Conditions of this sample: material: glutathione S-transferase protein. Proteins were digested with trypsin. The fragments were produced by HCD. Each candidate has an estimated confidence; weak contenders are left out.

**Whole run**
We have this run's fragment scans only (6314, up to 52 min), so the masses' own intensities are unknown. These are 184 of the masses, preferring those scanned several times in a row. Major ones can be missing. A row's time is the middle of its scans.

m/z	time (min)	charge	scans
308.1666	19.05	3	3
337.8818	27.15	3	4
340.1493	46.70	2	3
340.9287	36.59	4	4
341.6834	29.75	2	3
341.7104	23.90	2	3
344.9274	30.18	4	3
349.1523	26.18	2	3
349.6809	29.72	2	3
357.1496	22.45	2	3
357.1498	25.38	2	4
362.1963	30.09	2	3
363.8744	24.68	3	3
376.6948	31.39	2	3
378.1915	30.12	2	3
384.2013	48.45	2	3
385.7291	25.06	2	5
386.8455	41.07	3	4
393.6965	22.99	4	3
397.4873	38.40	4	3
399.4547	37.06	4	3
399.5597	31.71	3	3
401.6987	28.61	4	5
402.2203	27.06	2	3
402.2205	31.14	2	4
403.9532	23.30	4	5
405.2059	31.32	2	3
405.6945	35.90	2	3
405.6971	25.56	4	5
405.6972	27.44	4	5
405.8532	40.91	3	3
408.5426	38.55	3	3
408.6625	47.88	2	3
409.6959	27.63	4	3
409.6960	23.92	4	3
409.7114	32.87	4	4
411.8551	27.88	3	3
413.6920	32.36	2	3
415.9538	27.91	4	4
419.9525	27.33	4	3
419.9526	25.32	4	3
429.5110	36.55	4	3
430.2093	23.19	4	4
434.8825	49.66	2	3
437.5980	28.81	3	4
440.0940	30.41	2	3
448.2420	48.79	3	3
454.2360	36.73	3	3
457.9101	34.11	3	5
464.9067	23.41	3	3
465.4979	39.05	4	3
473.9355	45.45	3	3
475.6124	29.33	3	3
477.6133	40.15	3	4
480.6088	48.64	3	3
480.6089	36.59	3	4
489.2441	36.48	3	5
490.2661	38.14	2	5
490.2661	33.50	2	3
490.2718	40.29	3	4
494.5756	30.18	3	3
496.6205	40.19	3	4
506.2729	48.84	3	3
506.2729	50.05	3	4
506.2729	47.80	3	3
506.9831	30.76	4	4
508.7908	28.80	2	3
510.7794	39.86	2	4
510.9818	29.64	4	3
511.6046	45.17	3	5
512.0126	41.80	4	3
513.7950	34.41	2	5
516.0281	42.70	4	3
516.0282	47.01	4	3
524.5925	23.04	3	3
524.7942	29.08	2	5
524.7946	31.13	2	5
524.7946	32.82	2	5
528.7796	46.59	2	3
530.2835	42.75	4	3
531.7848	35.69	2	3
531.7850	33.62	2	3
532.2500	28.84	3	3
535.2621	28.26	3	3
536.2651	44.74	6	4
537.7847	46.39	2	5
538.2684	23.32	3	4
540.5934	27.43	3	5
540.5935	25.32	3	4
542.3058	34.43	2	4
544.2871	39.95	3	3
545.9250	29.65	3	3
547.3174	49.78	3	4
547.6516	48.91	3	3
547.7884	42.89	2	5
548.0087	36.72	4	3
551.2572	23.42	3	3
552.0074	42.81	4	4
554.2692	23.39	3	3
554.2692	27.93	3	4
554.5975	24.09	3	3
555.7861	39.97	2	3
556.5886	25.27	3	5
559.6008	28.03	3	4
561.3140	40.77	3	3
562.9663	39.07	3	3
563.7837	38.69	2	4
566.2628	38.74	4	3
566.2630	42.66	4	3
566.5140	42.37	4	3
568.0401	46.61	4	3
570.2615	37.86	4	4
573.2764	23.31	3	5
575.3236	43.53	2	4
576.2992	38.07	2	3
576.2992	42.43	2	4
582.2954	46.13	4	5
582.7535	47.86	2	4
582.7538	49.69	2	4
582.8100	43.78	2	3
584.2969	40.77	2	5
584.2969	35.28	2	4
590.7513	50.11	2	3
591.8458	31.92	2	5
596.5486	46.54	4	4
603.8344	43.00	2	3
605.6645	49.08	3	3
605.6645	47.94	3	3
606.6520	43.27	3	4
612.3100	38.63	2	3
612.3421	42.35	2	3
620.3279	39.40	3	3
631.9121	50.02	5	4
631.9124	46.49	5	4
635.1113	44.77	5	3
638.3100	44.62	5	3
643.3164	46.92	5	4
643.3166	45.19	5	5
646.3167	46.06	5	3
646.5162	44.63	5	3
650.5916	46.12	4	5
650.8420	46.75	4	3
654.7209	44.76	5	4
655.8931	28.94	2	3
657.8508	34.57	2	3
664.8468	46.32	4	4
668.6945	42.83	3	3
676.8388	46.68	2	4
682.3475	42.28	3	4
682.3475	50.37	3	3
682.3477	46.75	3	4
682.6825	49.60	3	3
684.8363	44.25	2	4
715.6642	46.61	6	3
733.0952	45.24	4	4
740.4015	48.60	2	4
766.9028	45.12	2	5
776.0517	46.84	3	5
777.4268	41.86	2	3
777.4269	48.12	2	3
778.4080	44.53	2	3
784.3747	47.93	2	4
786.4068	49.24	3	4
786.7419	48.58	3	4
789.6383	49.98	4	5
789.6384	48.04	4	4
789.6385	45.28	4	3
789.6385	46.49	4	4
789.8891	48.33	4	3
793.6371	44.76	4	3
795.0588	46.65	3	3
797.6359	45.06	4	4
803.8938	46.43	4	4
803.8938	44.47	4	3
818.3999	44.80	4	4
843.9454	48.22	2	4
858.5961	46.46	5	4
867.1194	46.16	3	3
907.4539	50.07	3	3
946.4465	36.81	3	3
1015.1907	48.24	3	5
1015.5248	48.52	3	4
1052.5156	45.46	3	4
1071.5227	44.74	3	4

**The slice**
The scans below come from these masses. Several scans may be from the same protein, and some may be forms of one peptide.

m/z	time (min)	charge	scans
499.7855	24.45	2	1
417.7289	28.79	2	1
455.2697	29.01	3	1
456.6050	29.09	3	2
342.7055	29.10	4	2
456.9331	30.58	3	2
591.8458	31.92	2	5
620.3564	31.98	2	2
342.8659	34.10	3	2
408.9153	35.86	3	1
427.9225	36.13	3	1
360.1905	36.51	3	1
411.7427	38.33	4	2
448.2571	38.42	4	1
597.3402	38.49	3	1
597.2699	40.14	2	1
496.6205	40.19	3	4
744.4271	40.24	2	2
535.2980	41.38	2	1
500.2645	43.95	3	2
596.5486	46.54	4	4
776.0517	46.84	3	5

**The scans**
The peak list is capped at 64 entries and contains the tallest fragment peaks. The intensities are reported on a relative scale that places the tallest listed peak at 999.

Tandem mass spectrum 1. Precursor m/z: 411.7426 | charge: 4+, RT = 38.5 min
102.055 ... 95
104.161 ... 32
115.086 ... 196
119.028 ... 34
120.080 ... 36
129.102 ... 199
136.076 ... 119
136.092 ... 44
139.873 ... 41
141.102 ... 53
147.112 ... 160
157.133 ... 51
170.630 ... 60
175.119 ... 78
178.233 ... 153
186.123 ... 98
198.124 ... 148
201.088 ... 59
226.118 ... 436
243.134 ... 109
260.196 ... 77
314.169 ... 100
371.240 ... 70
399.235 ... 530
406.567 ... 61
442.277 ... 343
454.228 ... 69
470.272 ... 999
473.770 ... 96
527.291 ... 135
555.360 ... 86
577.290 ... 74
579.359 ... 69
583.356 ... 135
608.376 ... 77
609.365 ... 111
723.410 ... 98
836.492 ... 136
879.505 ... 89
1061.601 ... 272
Candidate: RIEAIPQIDK[Carbamidomethyl]YLK
Confidence: favoured, 70%
Competing matches: something unlisted - outside chance, 30%
Identified fragments: 102.06 = imm(E); 129.10 = y1-H2O; 136.08 = imm(Y); 147.11 = y1; 198.12 = internal-PQ-CO; 201.09 = internal-EA; 226.12 = internal-PQ; 243.13 = internal-IE; 260.20 = y2; 314.17 = internal-IEA; 371.24 = a3; 399.24 = b3; 442.28 = a4; 454.23 = internal-PQID; 470.27 = b4; 473.77 = y7-H2O++; 555.36 = a5; 583.36 = b5; 608.38 = y4; 723.41 = y5; 836.49 = y6; 1061.60 = y8

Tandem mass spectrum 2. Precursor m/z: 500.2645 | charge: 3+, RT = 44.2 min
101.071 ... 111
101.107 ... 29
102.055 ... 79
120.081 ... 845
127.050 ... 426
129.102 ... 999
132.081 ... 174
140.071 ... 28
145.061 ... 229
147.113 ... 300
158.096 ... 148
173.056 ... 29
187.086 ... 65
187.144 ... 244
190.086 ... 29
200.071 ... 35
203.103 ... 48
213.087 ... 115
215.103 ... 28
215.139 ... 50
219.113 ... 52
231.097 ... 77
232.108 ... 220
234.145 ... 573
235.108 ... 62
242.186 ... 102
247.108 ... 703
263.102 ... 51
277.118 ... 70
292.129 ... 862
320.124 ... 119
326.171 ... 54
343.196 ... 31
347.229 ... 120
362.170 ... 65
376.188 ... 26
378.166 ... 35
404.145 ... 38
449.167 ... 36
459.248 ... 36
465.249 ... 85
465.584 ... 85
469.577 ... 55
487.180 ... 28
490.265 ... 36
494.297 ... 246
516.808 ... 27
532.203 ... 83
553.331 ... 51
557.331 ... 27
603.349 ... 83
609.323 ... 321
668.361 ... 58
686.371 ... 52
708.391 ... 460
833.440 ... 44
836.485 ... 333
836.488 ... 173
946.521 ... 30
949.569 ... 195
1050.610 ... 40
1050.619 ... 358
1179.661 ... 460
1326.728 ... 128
Candidate: [Carbamidomethyl]-DFETLKVDFLSK
Confidence: uncertain, 45%
Competing matches: D[Carbamidomethyl]FETLKVDFLSK - uncertain, 40%; something unlisted - outside chance, 15%
Identified fragments under the best match: 101.11 = imm(K); 102.06 = imm(E); 120.08 = imm(F); 129.10 = y1-H2O; 145.06 = a1; 147.11 = y1; 173.06 = b1; 187.14 = internal-TL-CO; 203.10 = internal-ET-CO; 213.09 = internal-ET-H2O; 215.10 = internal-VD; 215.14 = internal-TL; 231.10 = internal-ET; 234.15 = y2; 235.11 = internal-DF-CO; 242.19 = internal-LK; 263.10 = internal-DF; 277.12 = internal-FE; 292.13 = a2; 320.12 = b2; 343.20 = internal-KVD; 347.23 = y3; 362.17 = internal-VDF; 376.19 = internal-DFL; 378.17 = internal-FET; 449.17 = b3; 490.27 = internal-KVDF; 494.30 = y4; 516.81 = y9-H2O++; 532.20 = b4-H2O; 609.32 = y5; 708.39 = y6; 836.49 = y7; 949.57 = y8; 1050.62 = y9; 1179.66 = y10; 1326.73 = y11

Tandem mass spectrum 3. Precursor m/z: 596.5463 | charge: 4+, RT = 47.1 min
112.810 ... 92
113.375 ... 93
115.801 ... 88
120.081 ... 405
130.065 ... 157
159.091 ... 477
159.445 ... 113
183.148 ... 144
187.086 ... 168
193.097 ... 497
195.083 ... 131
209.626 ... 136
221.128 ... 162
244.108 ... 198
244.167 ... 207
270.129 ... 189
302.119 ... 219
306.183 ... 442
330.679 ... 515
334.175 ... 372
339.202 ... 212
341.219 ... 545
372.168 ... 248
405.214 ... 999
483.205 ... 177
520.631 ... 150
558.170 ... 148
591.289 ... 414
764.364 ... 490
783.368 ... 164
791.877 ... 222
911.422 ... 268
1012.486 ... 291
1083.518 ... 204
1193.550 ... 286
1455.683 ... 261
Candidate: [Carbamidomethyl]-YIAWPLQGWQATFGGGDHPPK
Confidence: favoured, 75%
Competing matches: something unlisted - outside chance, 25%
Identified fragments: 120.08 = imm(F); 159.09 = imm(W); 193.10 = a1; 244.11 = internal-GW; 244.17 = y2; 306.18 = a2; 334.18 = b2; 339.20 = internal-PLQ; 341.22 = y3; 372.17 = internal-QGW; 405.21 = b3; 591.29 = b4; 764.36 = y8; 783.37 = y15-NH3++; 791.88 = y15++; 911.42 = y9; 1012.49 = y10; 1083.52 = y11; 1193.55 = y12-H2O; 1455.68 = b12-NH3

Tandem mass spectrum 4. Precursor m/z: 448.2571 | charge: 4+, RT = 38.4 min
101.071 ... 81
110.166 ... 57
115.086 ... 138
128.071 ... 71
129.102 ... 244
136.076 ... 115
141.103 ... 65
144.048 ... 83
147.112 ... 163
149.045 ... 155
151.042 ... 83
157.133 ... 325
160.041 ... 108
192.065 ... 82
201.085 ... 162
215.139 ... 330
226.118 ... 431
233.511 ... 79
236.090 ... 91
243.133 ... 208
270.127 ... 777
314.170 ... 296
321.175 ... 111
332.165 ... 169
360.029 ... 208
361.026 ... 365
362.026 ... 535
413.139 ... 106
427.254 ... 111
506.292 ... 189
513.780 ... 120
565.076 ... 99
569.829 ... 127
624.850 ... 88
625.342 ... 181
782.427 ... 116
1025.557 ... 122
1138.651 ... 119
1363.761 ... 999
Candidate: IEAIPQIDKYLK[Carbamidomethyl]SSK
Confidence: favoured, 75%
Competing matches: something unlisted - outside chance, 25%
Identified fragments: 101.07 = imm(Q); 129.10 = y1-H2O; 136.08 = imm(Y); 147.11 = y1; 201.09 = internal-EA; 215.14 = a2; 226.12 = internal-PQ; 243.13 = b2; 314.17 = b3; 321.18 = y3; 427.25 = b4; 506.29 = y4; 569.83 = y9++; 624.85 = y10-H2O++; 625.34 = y10-NH3++; 1025.56 = y8; 1138.65 = y9; 1363.76 = y11

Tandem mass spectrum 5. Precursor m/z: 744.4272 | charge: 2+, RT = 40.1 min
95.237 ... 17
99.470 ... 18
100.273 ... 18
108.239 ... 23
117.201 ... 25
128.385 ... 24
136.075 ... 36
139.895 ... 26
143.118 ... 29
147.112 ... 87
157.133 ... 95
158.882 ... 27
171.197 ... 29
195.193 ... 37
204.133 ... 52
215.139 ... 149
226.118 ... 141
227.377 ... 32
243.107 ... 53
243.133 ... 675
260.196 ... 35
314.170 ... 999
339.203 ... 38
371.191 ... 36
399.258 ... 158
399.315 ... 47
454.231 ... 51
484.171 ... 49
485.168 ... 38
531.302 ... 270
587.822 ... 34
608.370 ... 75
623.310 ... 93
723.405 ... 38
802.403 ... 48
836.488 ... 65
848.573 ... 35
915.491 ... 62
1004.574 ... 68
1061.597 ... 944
Candidate: IEAIPQIDK[Carbamidomethyl]YLK
Confidence: favoured, 70%
Competing matches: something unlisted - outside chance, 30%
Identified fragments: 136.08 = imm(Y); 147.11 = y1; 215.14 = a2; 226.12 = internal-PQ; 243.13 = b2; 260.20 = y2; 314.17 = b3; 339.20 = internal-IPQ; 454.23 = internal-PQID; 531.30 = y8++; 608.37 = y4; 723.41 = y5; 802.40 = internal-PQIDK[Carbamidomethyl]Y; 836.49 = y6; 1061.60 = y8

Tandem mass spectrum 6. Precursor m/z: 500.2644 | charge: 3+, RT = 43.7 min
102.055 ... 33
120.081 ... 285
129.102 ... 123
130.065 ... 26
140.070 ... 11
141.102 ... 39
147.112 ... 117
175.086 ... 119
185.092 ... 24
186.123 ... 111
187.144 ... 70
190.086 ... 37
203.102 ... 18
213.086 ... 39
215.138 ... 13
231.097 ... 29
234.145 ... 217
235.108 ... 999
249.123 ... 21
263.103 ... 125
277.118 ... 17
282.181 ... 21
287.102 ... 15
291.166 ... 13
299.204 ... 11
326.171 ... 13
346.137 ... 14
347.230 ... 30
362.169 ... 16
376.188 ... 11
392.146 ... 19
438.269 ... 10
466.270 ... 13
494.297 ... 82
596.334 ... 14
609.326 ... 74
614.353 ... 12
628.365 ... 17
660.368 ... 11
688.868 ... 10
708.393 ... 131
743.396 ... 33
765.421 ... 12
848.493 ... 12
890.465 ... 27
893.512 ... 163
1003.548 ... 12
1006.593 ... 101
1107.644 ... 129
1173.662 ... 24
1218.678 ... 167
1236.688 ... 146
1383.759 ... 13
Candidate: DFETLK[Carbamidomethyl]VDFLSK
Confidence: favoured, 75%
Competing matches: something unlisted - outside chance, 25%
Identified fragments: 102.06 = imm(E); 120.08 = imm(F); 129.10 = y1-H2O; 147.11 = y1; 187.14 = internal-TL-CO; 203.10 = internal-ET-CO; 213.09 = internal-ET-H2O; 215.14 = internal-TL; 231.10 = internal-ET; 234.15 = y2; 235.11 = a2; 249.12 = internal-FE-CO; 263.10 = b2; 277.12 = internal-FE; 347.23 = y3; 362.17 = internal-VDF; 376.19 = internal-DFL; 392.15 = b3; 494.30 = y4; 609.33 = y5; 708.39 = y6; 890.47 = b7; 893.51 = y7; 1006.59 = y8; 1107.64 = y9; 1218.68 = y10-H2O; 1236.69 = y10; 1383.76 = y11

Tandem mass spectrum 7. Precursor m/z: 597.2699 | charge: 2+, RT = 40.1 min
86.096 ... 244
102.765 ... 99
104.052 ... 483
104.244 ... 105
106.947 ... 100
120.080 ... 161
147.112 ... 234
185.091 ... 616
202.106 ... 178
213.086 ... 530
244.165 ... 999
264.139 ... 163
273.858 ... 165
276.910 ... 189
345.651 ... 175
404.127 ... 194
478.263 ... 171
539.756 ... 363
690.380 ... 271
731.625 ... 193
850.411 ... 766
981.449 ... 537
Candidate: DPMC[Carbamidomethyl]LDAFPK
Confidence: secure, 99%
Competing matches: n/a
Identified fragments: 86.10 = imm(L/I); 104.05 = imm(M); 120.08 = imm(F); 147.11 = y1; 185.09 = a2; 213.09 = b2; 244.17 = y2; 539.76 = y9++; 690.38 = y6; 850.41 = y7; 981.45 = y8

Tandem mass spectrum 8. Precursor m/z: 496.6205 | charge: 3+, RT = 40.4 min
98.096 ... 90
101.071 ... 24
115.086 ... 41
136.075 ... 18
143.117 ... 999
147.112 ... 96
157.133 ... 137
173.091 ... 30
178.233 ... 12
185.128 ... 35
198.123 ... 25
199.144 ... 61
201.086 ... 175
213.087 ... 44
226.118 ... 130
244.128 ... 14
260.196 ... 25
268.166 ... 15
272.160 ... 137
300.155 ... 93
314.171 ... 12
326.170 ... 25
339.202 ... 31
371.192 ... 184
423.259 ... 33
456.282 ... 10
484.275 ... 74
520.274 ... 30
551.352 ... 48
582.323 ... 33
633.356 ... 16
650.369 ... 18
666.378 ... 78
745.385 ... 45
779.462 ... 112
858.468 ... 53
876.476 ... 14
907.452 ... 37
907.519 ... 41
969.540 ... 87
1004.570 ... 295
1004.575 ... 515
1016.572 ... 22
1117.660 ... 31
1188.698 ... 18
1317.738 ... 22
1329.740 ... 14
Candidate: [Carbamidomethyl]-IEAIPQIDKYLK
Confidence: probable, 85%
Competing matches: something unlisted - outside chance, 15%
Identified fragments: 101.07 = imm(Q); 136.08 = imm(Y); 143.12 = a1; 147.11 = y1; 157.13 = internal-AI-CO; 173.09 = internal-EA-CO; 185.13 = internal-AI; 198.12 = internal-PQ-CO; 201.09 = internal-EA; 226.12 = internal-PQ; 244.13 = internal-DK; 260.20 = y2; 272.16 = a2; 300.16 = b2; 314.17 = internal-EAI; 339.20 = internal-IPQ; 371.19 = b3; 423.26 = y3; 456.28 = a4; 484.28 = b4; 520.27 = internal-IDKY; 551.35 = y4; 582.32 = internal-PQIDK; 650.37 = y11-H2O++; 666.38 = y5; 745.39 = internal-PQIDKY; 779.46 = y6; 907.52 = y7; 1004.58 = y8; 1117.66 = y9; 1188.70 = y10; 1317.74 = y11

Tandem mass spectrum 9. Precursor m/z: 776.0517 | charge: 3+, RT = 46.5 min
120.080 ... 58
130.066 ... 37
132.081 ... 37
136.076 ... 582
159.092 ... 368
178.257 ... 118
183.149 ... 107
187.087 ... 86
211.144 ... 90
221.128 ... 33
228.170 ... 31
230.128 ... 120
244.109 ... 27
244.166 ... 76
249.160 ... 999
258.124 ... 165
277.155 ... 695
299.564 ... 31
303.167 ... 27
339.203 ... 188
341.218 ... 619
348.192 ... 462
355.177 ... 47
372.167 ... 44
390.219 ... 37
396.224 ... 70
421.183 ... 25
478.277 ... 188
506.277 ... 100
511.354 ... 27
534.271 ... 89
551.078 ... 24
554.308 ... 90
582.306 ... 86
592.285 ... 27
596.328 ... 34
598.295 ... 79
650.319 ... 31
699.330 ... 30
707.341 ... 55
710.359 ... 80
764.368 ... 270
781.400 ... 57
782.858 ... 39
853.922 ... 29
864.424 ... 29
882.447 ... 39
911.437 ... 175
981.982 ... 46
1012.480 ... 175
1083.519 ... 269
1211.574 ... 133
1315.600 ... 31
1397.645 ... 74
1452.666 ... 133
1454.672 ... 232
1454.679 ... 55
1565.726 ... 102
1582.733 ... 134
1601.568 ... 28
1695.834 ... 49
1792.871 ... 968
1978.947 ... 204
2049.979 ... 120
Candidate: YIAWPLQGWQATFGGGDHPPK
Confidence: secure, 99%
Competing matches: n/a
Identified fragments: 120.08 = imm(F); 136.08 = imm(Y); 159.09 = imm(W); 183.15 = internal-PL-CO; 211.14 = internal-PL; 230.13 = internal-AW-CO; 244.11 = internal-GW; 244.17 = y2; 249.16 = a2; 258.12 = internal-AW; 277.16 = b2; 339.20 = internal-PLQ; 341.22 = y3; 348.19 = b3; 355.18 = internal-AWP; 372.17 = internal-QGW; 396.22 = internal-PLQG; 478.28 = y4; 506.28 = a4; 534.27 = b4; 582.31 = internal-PLQGW; 650.32 = y6; 699.33 = y13++; 707.34 = y7; 710.36 = internal-PLQGWQ; 764.37 = y8; 782.86 = y15-H2O++; 911.44 = y9; 1012.48 = y10; 1083.52 = y11; 1211.57 = y12; 1397.65 = y13; 1454.68 = y14; 1565.73 = y15-NH3; 1582.73 = y15; 1695.83 = y16; 1792.87 = y17; 1978.95 = y18; 2049.98 = y19

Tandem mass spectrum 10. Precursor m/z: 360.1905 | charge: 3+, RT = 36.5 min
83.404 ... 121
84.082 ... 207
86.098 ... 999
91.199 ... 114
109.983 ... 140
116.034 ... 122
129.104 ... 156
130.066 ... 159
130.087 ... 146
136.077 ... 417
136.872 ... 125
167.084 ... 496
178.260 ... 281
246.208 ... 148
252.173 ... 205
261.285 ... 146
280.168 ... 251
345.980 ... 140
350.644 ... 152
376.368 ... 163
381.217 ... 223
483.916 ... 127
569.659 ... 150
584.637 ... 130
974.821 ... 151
Candidate: none found

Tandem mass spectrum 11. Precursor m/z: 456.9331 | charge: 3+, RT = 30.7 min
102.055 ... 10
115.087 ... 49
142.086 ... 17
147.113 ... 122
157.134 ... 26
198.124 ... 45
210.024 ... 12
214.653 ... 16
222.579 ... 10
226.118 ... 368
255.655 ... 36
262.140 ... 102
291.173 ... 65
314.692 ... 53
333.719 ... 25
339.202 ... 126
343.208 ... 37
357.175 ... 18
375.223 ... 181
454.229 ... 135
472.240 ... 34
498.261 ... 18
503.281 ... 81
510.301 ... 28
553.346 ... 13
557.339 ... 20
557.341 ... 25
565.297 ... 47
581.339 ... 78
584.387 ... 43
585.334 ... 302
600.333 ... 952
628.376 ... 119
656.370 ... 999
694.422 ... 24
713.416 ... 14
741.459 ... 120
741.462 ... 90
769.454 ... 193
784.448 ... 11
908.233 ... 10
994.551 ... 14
Candidate: K[Carboxymethyl]RIEAIPQIDK
Confidence: favoured, 70%
Competing matches: something unlisted - outside chance, 30%
Identified fragments: 102.06 = imm(E); 147.11 = y1; 198.12 = internal-PQ-CO; 226.12 = internal-PQ; 262.14 = y2; 339.20 = internal-IPQ; 343.21 = b2; 357.18 = internal-QID; 375.22 = y3; 454.23 = internal-PQID; 503.28 = y4; 557.34 = a4; 585.33 = b4; 600.33 = y5; 628.38 = a5; 656.37 = b5; 713.42 = y6; 741.46 = a6; 769.45 = b6; 784.45 = y7

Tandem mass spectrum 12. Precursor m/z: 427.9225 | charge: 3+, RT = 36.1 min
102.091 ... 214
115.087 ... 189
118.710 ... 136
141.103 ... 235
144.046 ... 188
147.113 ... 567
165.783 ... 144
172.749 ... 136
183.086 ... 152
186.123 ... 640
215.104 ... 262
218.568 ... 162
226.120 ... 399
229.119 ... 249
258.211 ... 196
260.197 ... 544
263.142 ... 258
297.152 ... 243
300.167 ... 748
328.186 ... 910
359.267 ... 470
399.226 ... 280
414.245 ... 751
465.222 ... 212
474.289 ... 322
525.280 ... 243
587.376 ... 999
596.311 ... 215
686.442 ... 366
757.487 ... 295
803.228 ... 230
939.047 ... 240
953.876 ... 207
Candidate: [Carbamidomethyl]-KNPQAVLDVLK
Confidence: favoured, 75%
Competing matches: K[Carbamidomethyl]NPQAVLDVLK - outside chance, 15%
Identified fragments under the best match: 147.11 = y1; 186.12 = b1; 215.10 = internal-DV; 226.12 = internal-PQ; 229.12 = internal-LD; 260.20 = y2; 263.14 = b4++; 300.17 = b2; 328.19 = internal-VLD; 359.27 = y3; 399.23 = internal-AVLD; 474.29 = y4; 525.28 = b4; 587.38 = y5; 596.31 = b5; 686.44 = y6; 757.49 = y7

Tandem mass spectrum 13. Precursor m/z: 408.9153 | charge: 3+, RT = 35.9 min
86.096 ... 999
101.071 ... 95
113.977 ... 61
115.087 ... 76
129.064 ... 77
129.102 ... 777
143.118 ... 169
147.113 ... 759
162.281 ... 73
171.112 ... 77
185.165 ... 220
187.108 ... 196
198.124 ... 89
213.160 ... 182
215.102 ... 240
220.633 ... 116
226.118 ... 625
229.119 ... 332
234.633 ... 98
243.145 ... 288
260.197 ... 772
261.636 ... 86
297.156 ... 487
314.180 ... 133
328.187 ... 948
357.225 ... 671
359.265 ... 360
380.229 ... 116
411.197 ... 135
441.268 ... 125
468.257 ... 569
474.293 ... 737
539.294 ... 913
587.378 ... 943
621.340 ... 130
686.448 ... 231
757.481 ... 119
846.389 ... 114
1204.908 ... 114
Candidate: KNPQAVLDVLK
Confidence: secure, 99%
Competing matches: n/a
Identified fragments: 86.10 = imm(L/I); 101.07 = imm(Q); 129.10 = y1-H2O; 143.12 = internal-AV-CO; 147.11 = y1; 171.11 = internal-AV; 185.17 = internal-VL-CO; 187.11 = internal-DV-CO; 213.16 = internal-VL; 215.10 = internal-DV; 226.12 = b2-NH3; 229.12 = internal-LD; 234.63 = b4++; 243.15 = b2; 260.20 = y2; 261.64 = b5-NH3++; 297.16 = internal-PQA; 328.19 = internal-VLD; 359.27 = y3; 411.20 = internal-NPQA; 441.27 = internal-LDVL; 468.26 = b4; 474.29 = y4; 539.29 = b5; 587.38 = y5; 621.34 = b6-NH3; 686.45 = y6; 757.48 = y7

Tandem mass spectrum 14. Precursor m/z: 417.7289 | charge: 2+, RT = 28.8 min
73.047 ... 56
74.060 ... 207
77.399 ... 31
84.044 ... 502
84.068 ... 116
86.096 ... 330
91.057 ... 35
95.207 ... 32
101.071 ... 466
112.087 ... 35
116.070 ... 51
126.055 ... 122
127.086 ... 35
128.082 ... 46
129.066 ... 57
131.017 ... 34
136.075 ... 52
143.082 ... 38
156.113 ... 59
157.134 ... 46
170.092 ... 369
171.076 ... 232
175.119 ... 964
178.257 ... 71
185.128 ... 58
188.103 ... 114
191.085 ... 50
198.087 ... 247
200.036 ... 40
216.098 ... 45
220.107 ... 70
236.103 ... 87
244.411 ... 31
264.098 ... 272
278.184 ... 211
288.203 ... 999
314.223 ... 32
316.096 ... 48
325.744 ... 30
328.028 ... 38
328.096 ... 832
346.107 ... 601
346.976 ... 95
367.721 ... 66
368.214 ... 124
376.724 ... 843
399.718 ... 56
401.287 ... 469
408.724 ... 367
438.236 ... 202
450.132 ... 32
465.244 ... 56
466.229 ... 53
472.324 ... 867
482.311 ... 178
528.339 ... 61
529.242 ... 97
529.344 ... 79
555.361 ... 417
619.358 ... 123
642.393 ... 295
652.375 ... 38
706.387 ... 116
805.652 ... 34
Candidate: GASAM[Oxidation]LLR
Confidence: uncertain, 60%
Competing matches: something unlisted - uncertain, 40%
Identified fragments: 86.10 = imm(L/I); 101.07 = a2; 112.09 = imm(R-NH3); 129.07 = b2; 175.12 = y1; 188.10 = a3; 198.09 = b3-H2O; 216.10 = b3; 288.20 = y2; 401.29 = y3; 408.72 = prec-H2O++; 529.24 = b6-H2O; 555.36 = y5-CH4SO; 619.36 = y5; 642.39 = y6-CH4SO; 706.39 = y6

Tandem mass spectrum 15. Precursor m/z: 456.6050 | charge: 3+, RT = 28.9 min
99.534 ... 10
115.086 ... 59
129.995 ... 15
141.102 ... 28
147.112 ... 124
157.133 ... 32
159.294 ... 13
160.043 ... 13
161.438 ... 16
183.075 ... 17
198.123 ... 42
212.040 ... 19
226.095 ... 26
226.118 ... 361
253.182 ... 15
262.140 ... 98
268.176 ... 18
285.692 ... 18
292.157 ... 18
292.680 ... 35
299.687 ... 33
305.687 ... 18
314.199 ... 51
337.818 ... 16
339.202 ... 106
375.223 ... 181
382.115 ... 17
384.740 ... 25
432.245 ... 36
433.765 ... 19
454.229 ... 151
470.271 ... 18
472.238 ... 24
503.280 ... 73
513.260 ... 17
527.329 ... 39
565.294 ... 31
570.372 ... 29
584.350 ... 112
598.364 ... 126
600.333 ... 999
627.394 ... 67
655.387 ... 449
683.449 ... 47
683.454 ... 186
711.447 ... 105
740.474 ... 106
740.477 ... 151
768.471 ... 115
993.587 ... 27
Candidate: KRIE[Carbamidomethyl]AIPQIDK
Confidence: uncertain, 55%
Competing matches: K[Carbamidomethyl]RIEAIPQIDK - outside chance, 5%; something unlisted - uncertain, 40%
Identified fragments under the best match: 147.11 = y1; 198.12 = internal-PQ-CO; 226.12 = internal-PQ; 262.14 = y2; 268.18 = b2-NH3; 292.16 = y5-NH3++; 292.68 = b4++; 339.20 = internal-IPQ; 375.22 = y3; 384.74 = b6++; 454.23 = internal-PQID; 503.28 = y4; 584.35 = b4; 600.33 = y5; 627.39 = a5; 655.39 = b5; 740.48 = a6; 768.47 = b6; 993.59 = b8

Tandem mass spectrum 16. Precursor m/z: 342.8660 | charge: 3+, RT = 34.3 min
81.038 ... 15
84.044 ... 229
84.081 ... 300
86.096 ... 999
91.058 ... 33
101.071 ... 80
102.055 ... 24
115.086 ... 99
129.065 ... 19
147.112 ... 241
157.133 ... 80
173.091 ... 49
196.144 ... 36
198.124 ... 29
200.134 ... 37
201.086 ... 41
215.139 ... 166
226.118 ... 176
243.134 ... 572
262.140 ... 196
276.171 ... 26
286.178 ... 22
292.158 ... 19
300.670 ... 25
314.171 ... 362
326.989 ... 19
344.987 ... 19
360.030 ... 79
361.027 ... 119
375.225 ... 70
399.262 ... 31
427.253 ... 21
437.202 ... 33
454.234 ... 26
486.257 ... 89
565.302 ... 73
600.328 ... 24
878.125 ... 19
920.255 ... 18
Candidate: IEAIPQIDK
Confidence: secure, 99%
Competing matches: n/a
Identified fragments: 84.04 = imm(E-H2O); 84.08 = imm(K-NH3); 86.10 = imm(L/I); 101.07 = imm(Q); 102.06 = imm(E); 147.11 = y1; 173.09 = internal-EA-CO; 198.12 = internal-PQ-CO; 201.09 = internal-EA; 215.14 = a2; 226.12 = internal-PQ; 243.13 = b2; 262.14 = y2; 286.18 = a3; 292.16 = y5-NH3++; 300.67 = y5++; 314.17 = b3; 375.23 = y3; 399.26 = a4; 427.25 = b4; 486.26 = y4-NH3; 600.33 = y5

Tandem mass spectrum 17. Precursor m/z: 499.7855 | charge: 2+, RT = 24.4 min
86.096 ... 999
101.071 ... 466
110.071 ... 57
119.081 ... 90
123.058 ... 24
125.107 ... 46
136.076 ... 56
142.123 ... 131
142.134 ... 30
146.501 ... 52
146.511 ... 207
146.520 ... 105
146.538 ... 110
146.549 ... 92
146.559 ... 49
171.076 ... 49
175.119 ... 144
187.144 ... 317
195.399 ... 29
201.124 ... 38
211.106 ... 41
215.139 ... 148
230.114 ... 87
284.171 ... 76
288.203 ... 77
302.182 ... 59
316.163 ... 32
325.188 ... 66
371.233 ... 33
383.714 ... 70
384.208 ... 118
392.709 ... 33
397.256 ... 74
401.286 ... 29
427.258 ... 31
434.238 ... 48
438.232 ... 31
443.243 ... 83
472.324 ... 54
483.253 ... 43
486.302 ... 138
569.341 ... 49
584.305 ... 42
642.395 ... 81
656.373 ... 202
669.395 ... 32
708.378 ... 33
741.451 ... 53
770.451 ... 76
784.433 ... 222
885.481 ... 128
Candidate: LTQSN[Ammonia-loss]AILR
Confidence: uncertain, 60%
Competing matches: ITQSN[Ammonia-loss]AILR - outside chance, 15%; something unlisted - outside chance, 25%
Identified fragments under the best match: 86.10 = imm(L/I); 101.07 = imm(Q); 175.12 = y1; 187.14 = a2; 215.14 = b2; 230.11 = internal-TQ; 288.20 = y2; 325.19 = b3-H2O; 383.71 = y7-H2O++; 384.21 = y7-NH3++; 401.29 = y3; 434.24 = y8-H2O++; 443.24 = y8++; 472.32 = y4; 569.34 = y5; 656.37 = y6; 784.43 = y7; 885.48 = y8

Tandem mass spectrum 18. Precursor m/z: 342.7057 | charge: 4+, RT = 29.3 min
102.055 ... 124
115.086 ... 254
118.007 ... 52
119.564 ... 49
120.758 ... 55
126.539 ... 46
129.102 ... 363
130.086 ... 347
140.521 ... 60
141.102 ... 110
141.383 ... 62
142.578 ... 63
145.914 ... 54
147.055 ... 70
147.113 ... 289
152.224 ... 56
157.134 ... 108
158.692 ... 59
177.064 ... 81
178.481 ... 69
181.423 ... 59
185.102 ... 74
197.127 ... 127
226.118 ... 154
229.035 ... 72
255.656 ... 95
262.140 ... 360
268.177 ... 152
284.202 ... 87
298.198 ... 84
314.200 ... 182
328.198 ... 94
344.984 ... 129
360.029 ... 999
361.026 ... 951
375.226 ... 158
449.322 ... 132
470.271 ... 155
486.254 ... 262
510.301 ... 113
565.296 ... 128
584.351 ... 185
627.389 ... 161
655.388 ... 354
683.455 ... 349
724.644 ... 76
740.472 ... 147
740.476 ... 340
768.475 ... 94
Candidate: KRIE[Carbamidomethyl]AIPQIDK
Confidence: uncertain, 40%
Competing matches: [Carbamidomethyl]-KRIEAIPQIDK - outside chance, 20%; K[Carbamidomethyl]RIEAIPQIDK - outside chance, 10%; something unlisted - outside chance, 30%
Identified fragments under the best match: 129.10 = y1-H2O; 130.09 = y1-NH3; 147.11 = y1; 262.14 = y2; 268.18 = b2-NH3; 328.20 = b5++; 375.23 = y3; 486.25 = y4-NH3; 584.35 = b4; 655.39 = b5; 740.48 = a6; 768.48 = b6

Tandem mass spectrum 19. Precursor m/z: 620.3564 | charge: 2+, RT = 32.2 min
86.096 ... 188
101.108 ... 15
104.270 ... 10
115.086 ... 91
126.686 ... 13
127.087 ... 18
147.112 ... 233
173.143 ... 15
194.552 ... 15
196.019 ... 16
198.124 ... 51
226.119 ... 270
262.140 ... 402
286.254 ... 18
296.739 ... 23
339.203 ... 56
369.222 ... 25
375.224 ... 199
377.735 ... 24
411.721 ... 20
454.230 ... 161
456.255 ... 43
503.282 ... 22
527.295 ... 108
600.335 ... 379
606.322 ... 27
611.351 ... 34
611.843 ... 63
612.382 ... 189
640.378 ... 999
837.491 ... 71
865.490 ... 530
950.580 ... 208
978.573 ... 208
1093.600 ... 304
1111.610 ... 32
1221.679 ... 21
Candidate: RIE[Carbamidomethyl]AIPQIDK
Confidence: uncertain, 40%
Competing matches: [Carbamidomethyl]-RIEAIPQIDK - outside chance, 30%; something unlisted - outside chance, 30%
Identified fragments under the best match: 86.10 = imm(L/I); 101.11 = imm(K); 147.11 = y1; 198.12 = internal-PQ-CO; 226.12 = internal-PQ; 262.14 = y2; 339.20 = internal-IPQ; 369.22 = b6++; 375.22 = y3; 454.23 = internal-PQID; 456.26 = b3; 503.28 = y4; 527.30 = b4; 600.34 = y5; 611.35 = prec-H2O++; 611.84 = prec-NH3++; 612.38 = a5; 640.38 = b5; 837.49 = a7; 865.49 = b7; 950.58 = a8; 978.57 = b8; 1093.60 = b9

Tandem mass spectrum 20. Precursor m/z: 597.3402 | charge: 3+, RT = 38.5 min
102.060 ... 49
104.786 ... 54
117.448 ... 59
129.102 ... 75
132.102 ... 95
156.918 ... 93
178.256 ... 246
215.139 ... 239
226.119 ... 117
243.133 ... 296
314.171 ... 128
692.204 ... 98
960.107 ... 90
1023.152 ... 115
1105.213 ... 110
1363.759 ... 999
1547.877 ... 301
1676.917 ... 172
Candidate: IEAIPQIDKYLK[Carbamidomethyl]SSK
Confidence: outside chance, 15%
Competing matches: IEAIPQIDK[Carbamidomethyl]YLKSSK - outside chance, 15%; IEAIPQID[Carbamidomethyl]KYLKSSK - outside chance, 5%; something unlisted - favoured, 65%
Identified fragments under the best match: 129.10 = y1-H2O; 215.14 = a2; 226.12 = internal-PQ; 243.13 = b2; 314.17 = b3; 1363.76 = y11; 1547.88 = y13; 1676.92 = y14

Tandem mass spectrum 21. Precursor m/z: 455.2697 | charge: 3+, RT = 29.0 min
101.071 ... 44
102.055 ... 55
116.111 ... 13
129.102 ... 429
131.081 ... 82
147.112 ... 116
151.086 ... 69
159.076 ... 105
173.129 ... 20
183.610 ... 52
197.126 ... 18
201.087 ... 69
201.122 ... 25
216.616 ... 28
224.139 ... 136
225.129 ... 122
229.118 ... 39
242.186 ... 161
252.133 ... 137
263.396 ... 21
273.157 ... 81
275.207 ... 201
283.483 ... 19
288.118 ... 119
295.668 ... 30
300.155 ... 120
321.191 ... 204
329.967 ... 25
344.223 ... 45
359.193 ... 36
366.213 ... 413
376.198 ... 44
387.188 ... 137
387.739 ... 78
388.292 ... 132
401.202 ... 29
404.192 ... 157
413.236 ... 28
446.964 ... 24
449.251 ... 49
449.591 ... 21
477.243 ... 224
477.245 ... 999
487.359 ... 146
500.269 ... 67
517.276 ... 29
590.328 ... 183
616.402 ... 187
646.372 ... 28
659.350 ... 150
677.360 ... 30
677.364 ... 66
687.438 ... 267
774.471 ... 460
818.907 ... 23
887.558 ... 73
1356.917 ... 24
Candidate: unknown

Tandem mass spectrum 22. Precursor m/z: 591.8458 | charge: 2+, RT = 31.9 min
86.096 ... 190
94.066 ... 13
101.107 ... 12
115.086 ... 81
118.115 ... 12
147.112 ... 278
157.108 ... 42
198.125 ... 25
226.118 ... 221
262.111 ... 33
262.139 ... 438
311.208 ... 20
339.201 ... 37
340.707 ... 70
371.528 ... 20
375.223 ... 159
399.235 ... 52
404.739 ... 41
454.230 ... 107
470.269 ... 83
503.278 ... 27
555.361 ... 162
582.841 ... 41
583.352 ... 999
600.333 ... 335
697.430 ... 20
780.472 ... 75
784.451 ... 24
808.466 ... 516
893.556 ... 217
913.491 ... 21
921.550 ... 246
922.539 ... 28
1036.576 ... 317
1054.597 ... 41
Against scan 16, the neutral mass is about 156.10 Da heavier. Recurring here: scan 16's y1, y2, y3 and y5. Shifted by that mass: that scan's b2 to 399.24 (b3 here), b3 to 470.27 (b4 here), b4 to 583.35 (b5 here).
Candidate: RIEAIPQIDK
Confidence: secure, 99%
Competing matches: n/a
Identified fragments: 86.10 = imm(L/I); 101.11 = imm(K); 147.11 = y1; 198.13 = internal-PQ-CO; 226.12 = internal-PQ; 262.14 = y2; 339.20 = internal-IPQ; 340.71 = b6++; 375.22 = y3; 399.24 = b3; 404.74 = b7++; 454.23 = internal-PQID; 470.27 = b4; 503.28 = y4; 555.36 = a5; 582.84 = prec-H2O++; 583.35 = b5; 600.33 = y5; 780.47 = a7; 784.45 = y7; 808.47 = b7; 893.56 = a8; 913.49 = y8; 921.55 = b8; 1036.58 = b9

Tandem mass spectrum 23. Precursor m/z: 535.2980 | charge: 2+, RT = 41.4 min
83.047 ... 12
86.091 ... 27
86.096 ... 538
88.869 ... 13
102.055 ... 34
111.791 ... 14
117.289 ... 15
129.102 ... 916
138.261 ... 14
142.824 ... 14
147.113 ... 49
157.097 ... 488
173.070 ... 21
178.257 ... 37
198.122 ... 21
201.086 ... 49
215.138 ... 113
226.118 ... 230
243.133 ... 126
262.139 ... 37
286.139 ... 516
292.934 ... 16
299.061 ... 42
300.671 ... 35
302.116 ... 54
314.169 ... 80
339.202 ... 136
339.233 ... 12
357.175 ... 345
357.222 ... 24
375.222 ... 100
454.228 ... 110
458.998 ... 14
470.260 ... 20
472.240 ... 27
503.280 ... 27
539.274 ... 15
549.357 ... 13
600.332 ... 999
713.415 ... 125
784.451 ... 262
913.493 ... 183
Compared with scan 16, this peptide measures about 43.01 Da heavier. Recurring here: scan 16's y1, y2, y3, y5 and y5++. Shifted by that mass: scan 16's b2 to 286.14, b3 to 357.18, b4 to 470.26.
Candidate: [Carbamyl]-IEAIPQIDK
Confidence: probable, 90%
Competing matches: n/a
Identified fragments: 86.10 = imm(L/I); 102.06 = imm(E); 129.10 = a1; 147.11 = y1; 157.10 = b1; 198.12 = internal-PQ-CO; 201.09 = internal-EA; 226.12 = internal-PQ; 262.14 = y2; 286.14 = b2; 300.67 = y5++; 314.17 = internal-EAI; 339.20 = internal-IPQ; 357.18 = b3; 375.22 = y3; 454.23 = internal-PQID; 470.26 = b4; 503.28 = y4; 600.33 = y5; 713.42 = y6; 784.45 = y7; 913.49 = y8

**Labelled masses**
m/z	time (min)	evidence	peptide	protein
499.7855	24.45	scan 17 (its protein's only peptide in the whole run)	LTQSN[Ammonia-loss]AILR (uncertain)	GSTM3 (or a close relative), if the peptide is right (rests on one peptide)
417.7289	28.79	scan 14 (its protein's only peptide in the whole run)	GASAM[Oxidation]LLR (uncertain)	SLC25A48, if the peptide is right (rests on one peptide)
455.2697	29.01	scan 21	unassigned	-
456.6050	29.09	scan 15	KRIE[Carbamidomethyl]AIPQIDK (uncertain)	Glutathione S-transferase class-mu 26 kDa isozyme (P08515), if the peptide is right
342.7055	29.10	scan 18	KRIE[Carbamidomethyl]AIPQIDK (only a guess)	Glutathione S-transferase class-mu 26 kDa isozyme (P08515), if the peptide is right
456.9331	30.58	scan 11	K[Carboxymethyl]RIEAIPQIDK (uncertain)	Glutathione S-transferase class-mu 26 kDa isozyme (P08515), if the peptide is right
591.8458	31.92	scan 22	RIEAIPQIDK	Glutathione S-transferase class-mu 26 kDa isozyme (P08515)
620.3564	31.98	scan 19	RIE[Carbamidomethyl]AIPQIDK (only a guess)	Glutathione S-transferase class-mu 26 kDa isozyme (P08515), if the peptide is right
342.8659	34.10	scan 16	IEAIPQIDK	Glutathione S-transferase class-mu 26 kDa isozyme (P08515)
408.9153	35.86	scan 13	KNPQAVLDVLK	PAK3
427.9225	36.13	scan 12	[Carbamidomethyl]-KNPQAVLDVLK (site uncertain)	PAK3
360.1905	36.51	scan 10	unassigned	-
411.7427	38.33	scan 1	RIEAIPQIDK[Carbamidomethyl]YLK (uncertain)	Glutathione S-transferase class-mu 26 kDa isozyme (P08515), if the peptide is right
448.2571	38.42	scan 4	IEAIPQIDKYLK[Carbamidomethyl]SSK (uncertain)	Glutathione S-transferase class-mu 26 kDa isozyme (P08515), if the peptide is right
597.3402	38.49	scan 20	IEAIPQIDKYLK[Carbamidomethyl]SSK (only a guess)	Glutathione S-transferase class-mu 26 kDa isozyme (P08515), if the peptide is right
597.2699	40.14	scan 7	DPMC[Carbamidomethyl]LDAFPK	Glutathione S-transferase class-mu 26 kDa isozyme (P08515)
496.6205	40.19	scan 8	[Carbamidomethyl]-IEAIPQIDKYLK	Glutathione S-transferase class-mu 26 kDa isozyme (P08515)
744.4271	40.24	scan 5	IEAIPQIDK[Carbamidomethyl]YLK (uncertain)	Glutathione S-transferase class-mu 26 kDa isozyme (P08515), if the peptide is right
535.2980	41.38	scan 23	[Carbamyl]-IEAIPQIDK	Glutathione S-transferase class-mu 26 kDa isozyme (P08515)
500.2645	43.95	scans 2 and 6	DFETLK[Carbamidomethyl]VDFLSK (uncertain)	Glutathione S-transferase class-mu 26 kDa isozyme (P08515), if the peptide is right
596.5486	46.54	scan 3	[Carbamidomethyl]-YIAWPLQGWQATFGGGDHPPK (uncertain)	Glutathione S-transferase class-mu 26 kDa isozyme (P08515), if the peptide is right
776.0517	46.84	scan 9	YIAWPLQGWQATFGGGDHPPK	Glutathione S-transferase class-mu 26 kDa isozyme (P08515)

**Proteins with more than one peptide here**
- Scans 2, 7, 8, 9, 16, 22 and 23: 6 peptides of Glutathione S-transferase class-mu 26 kDa isozyme (P08515, Schistosoma japonicum). These scans cover residues 114-125, 166-175, 182-194 and 198-218 of its 218 residues. Scans 1, 3, 4, 5, 6, 11, 15, 18, 19 and 20 may belong here too.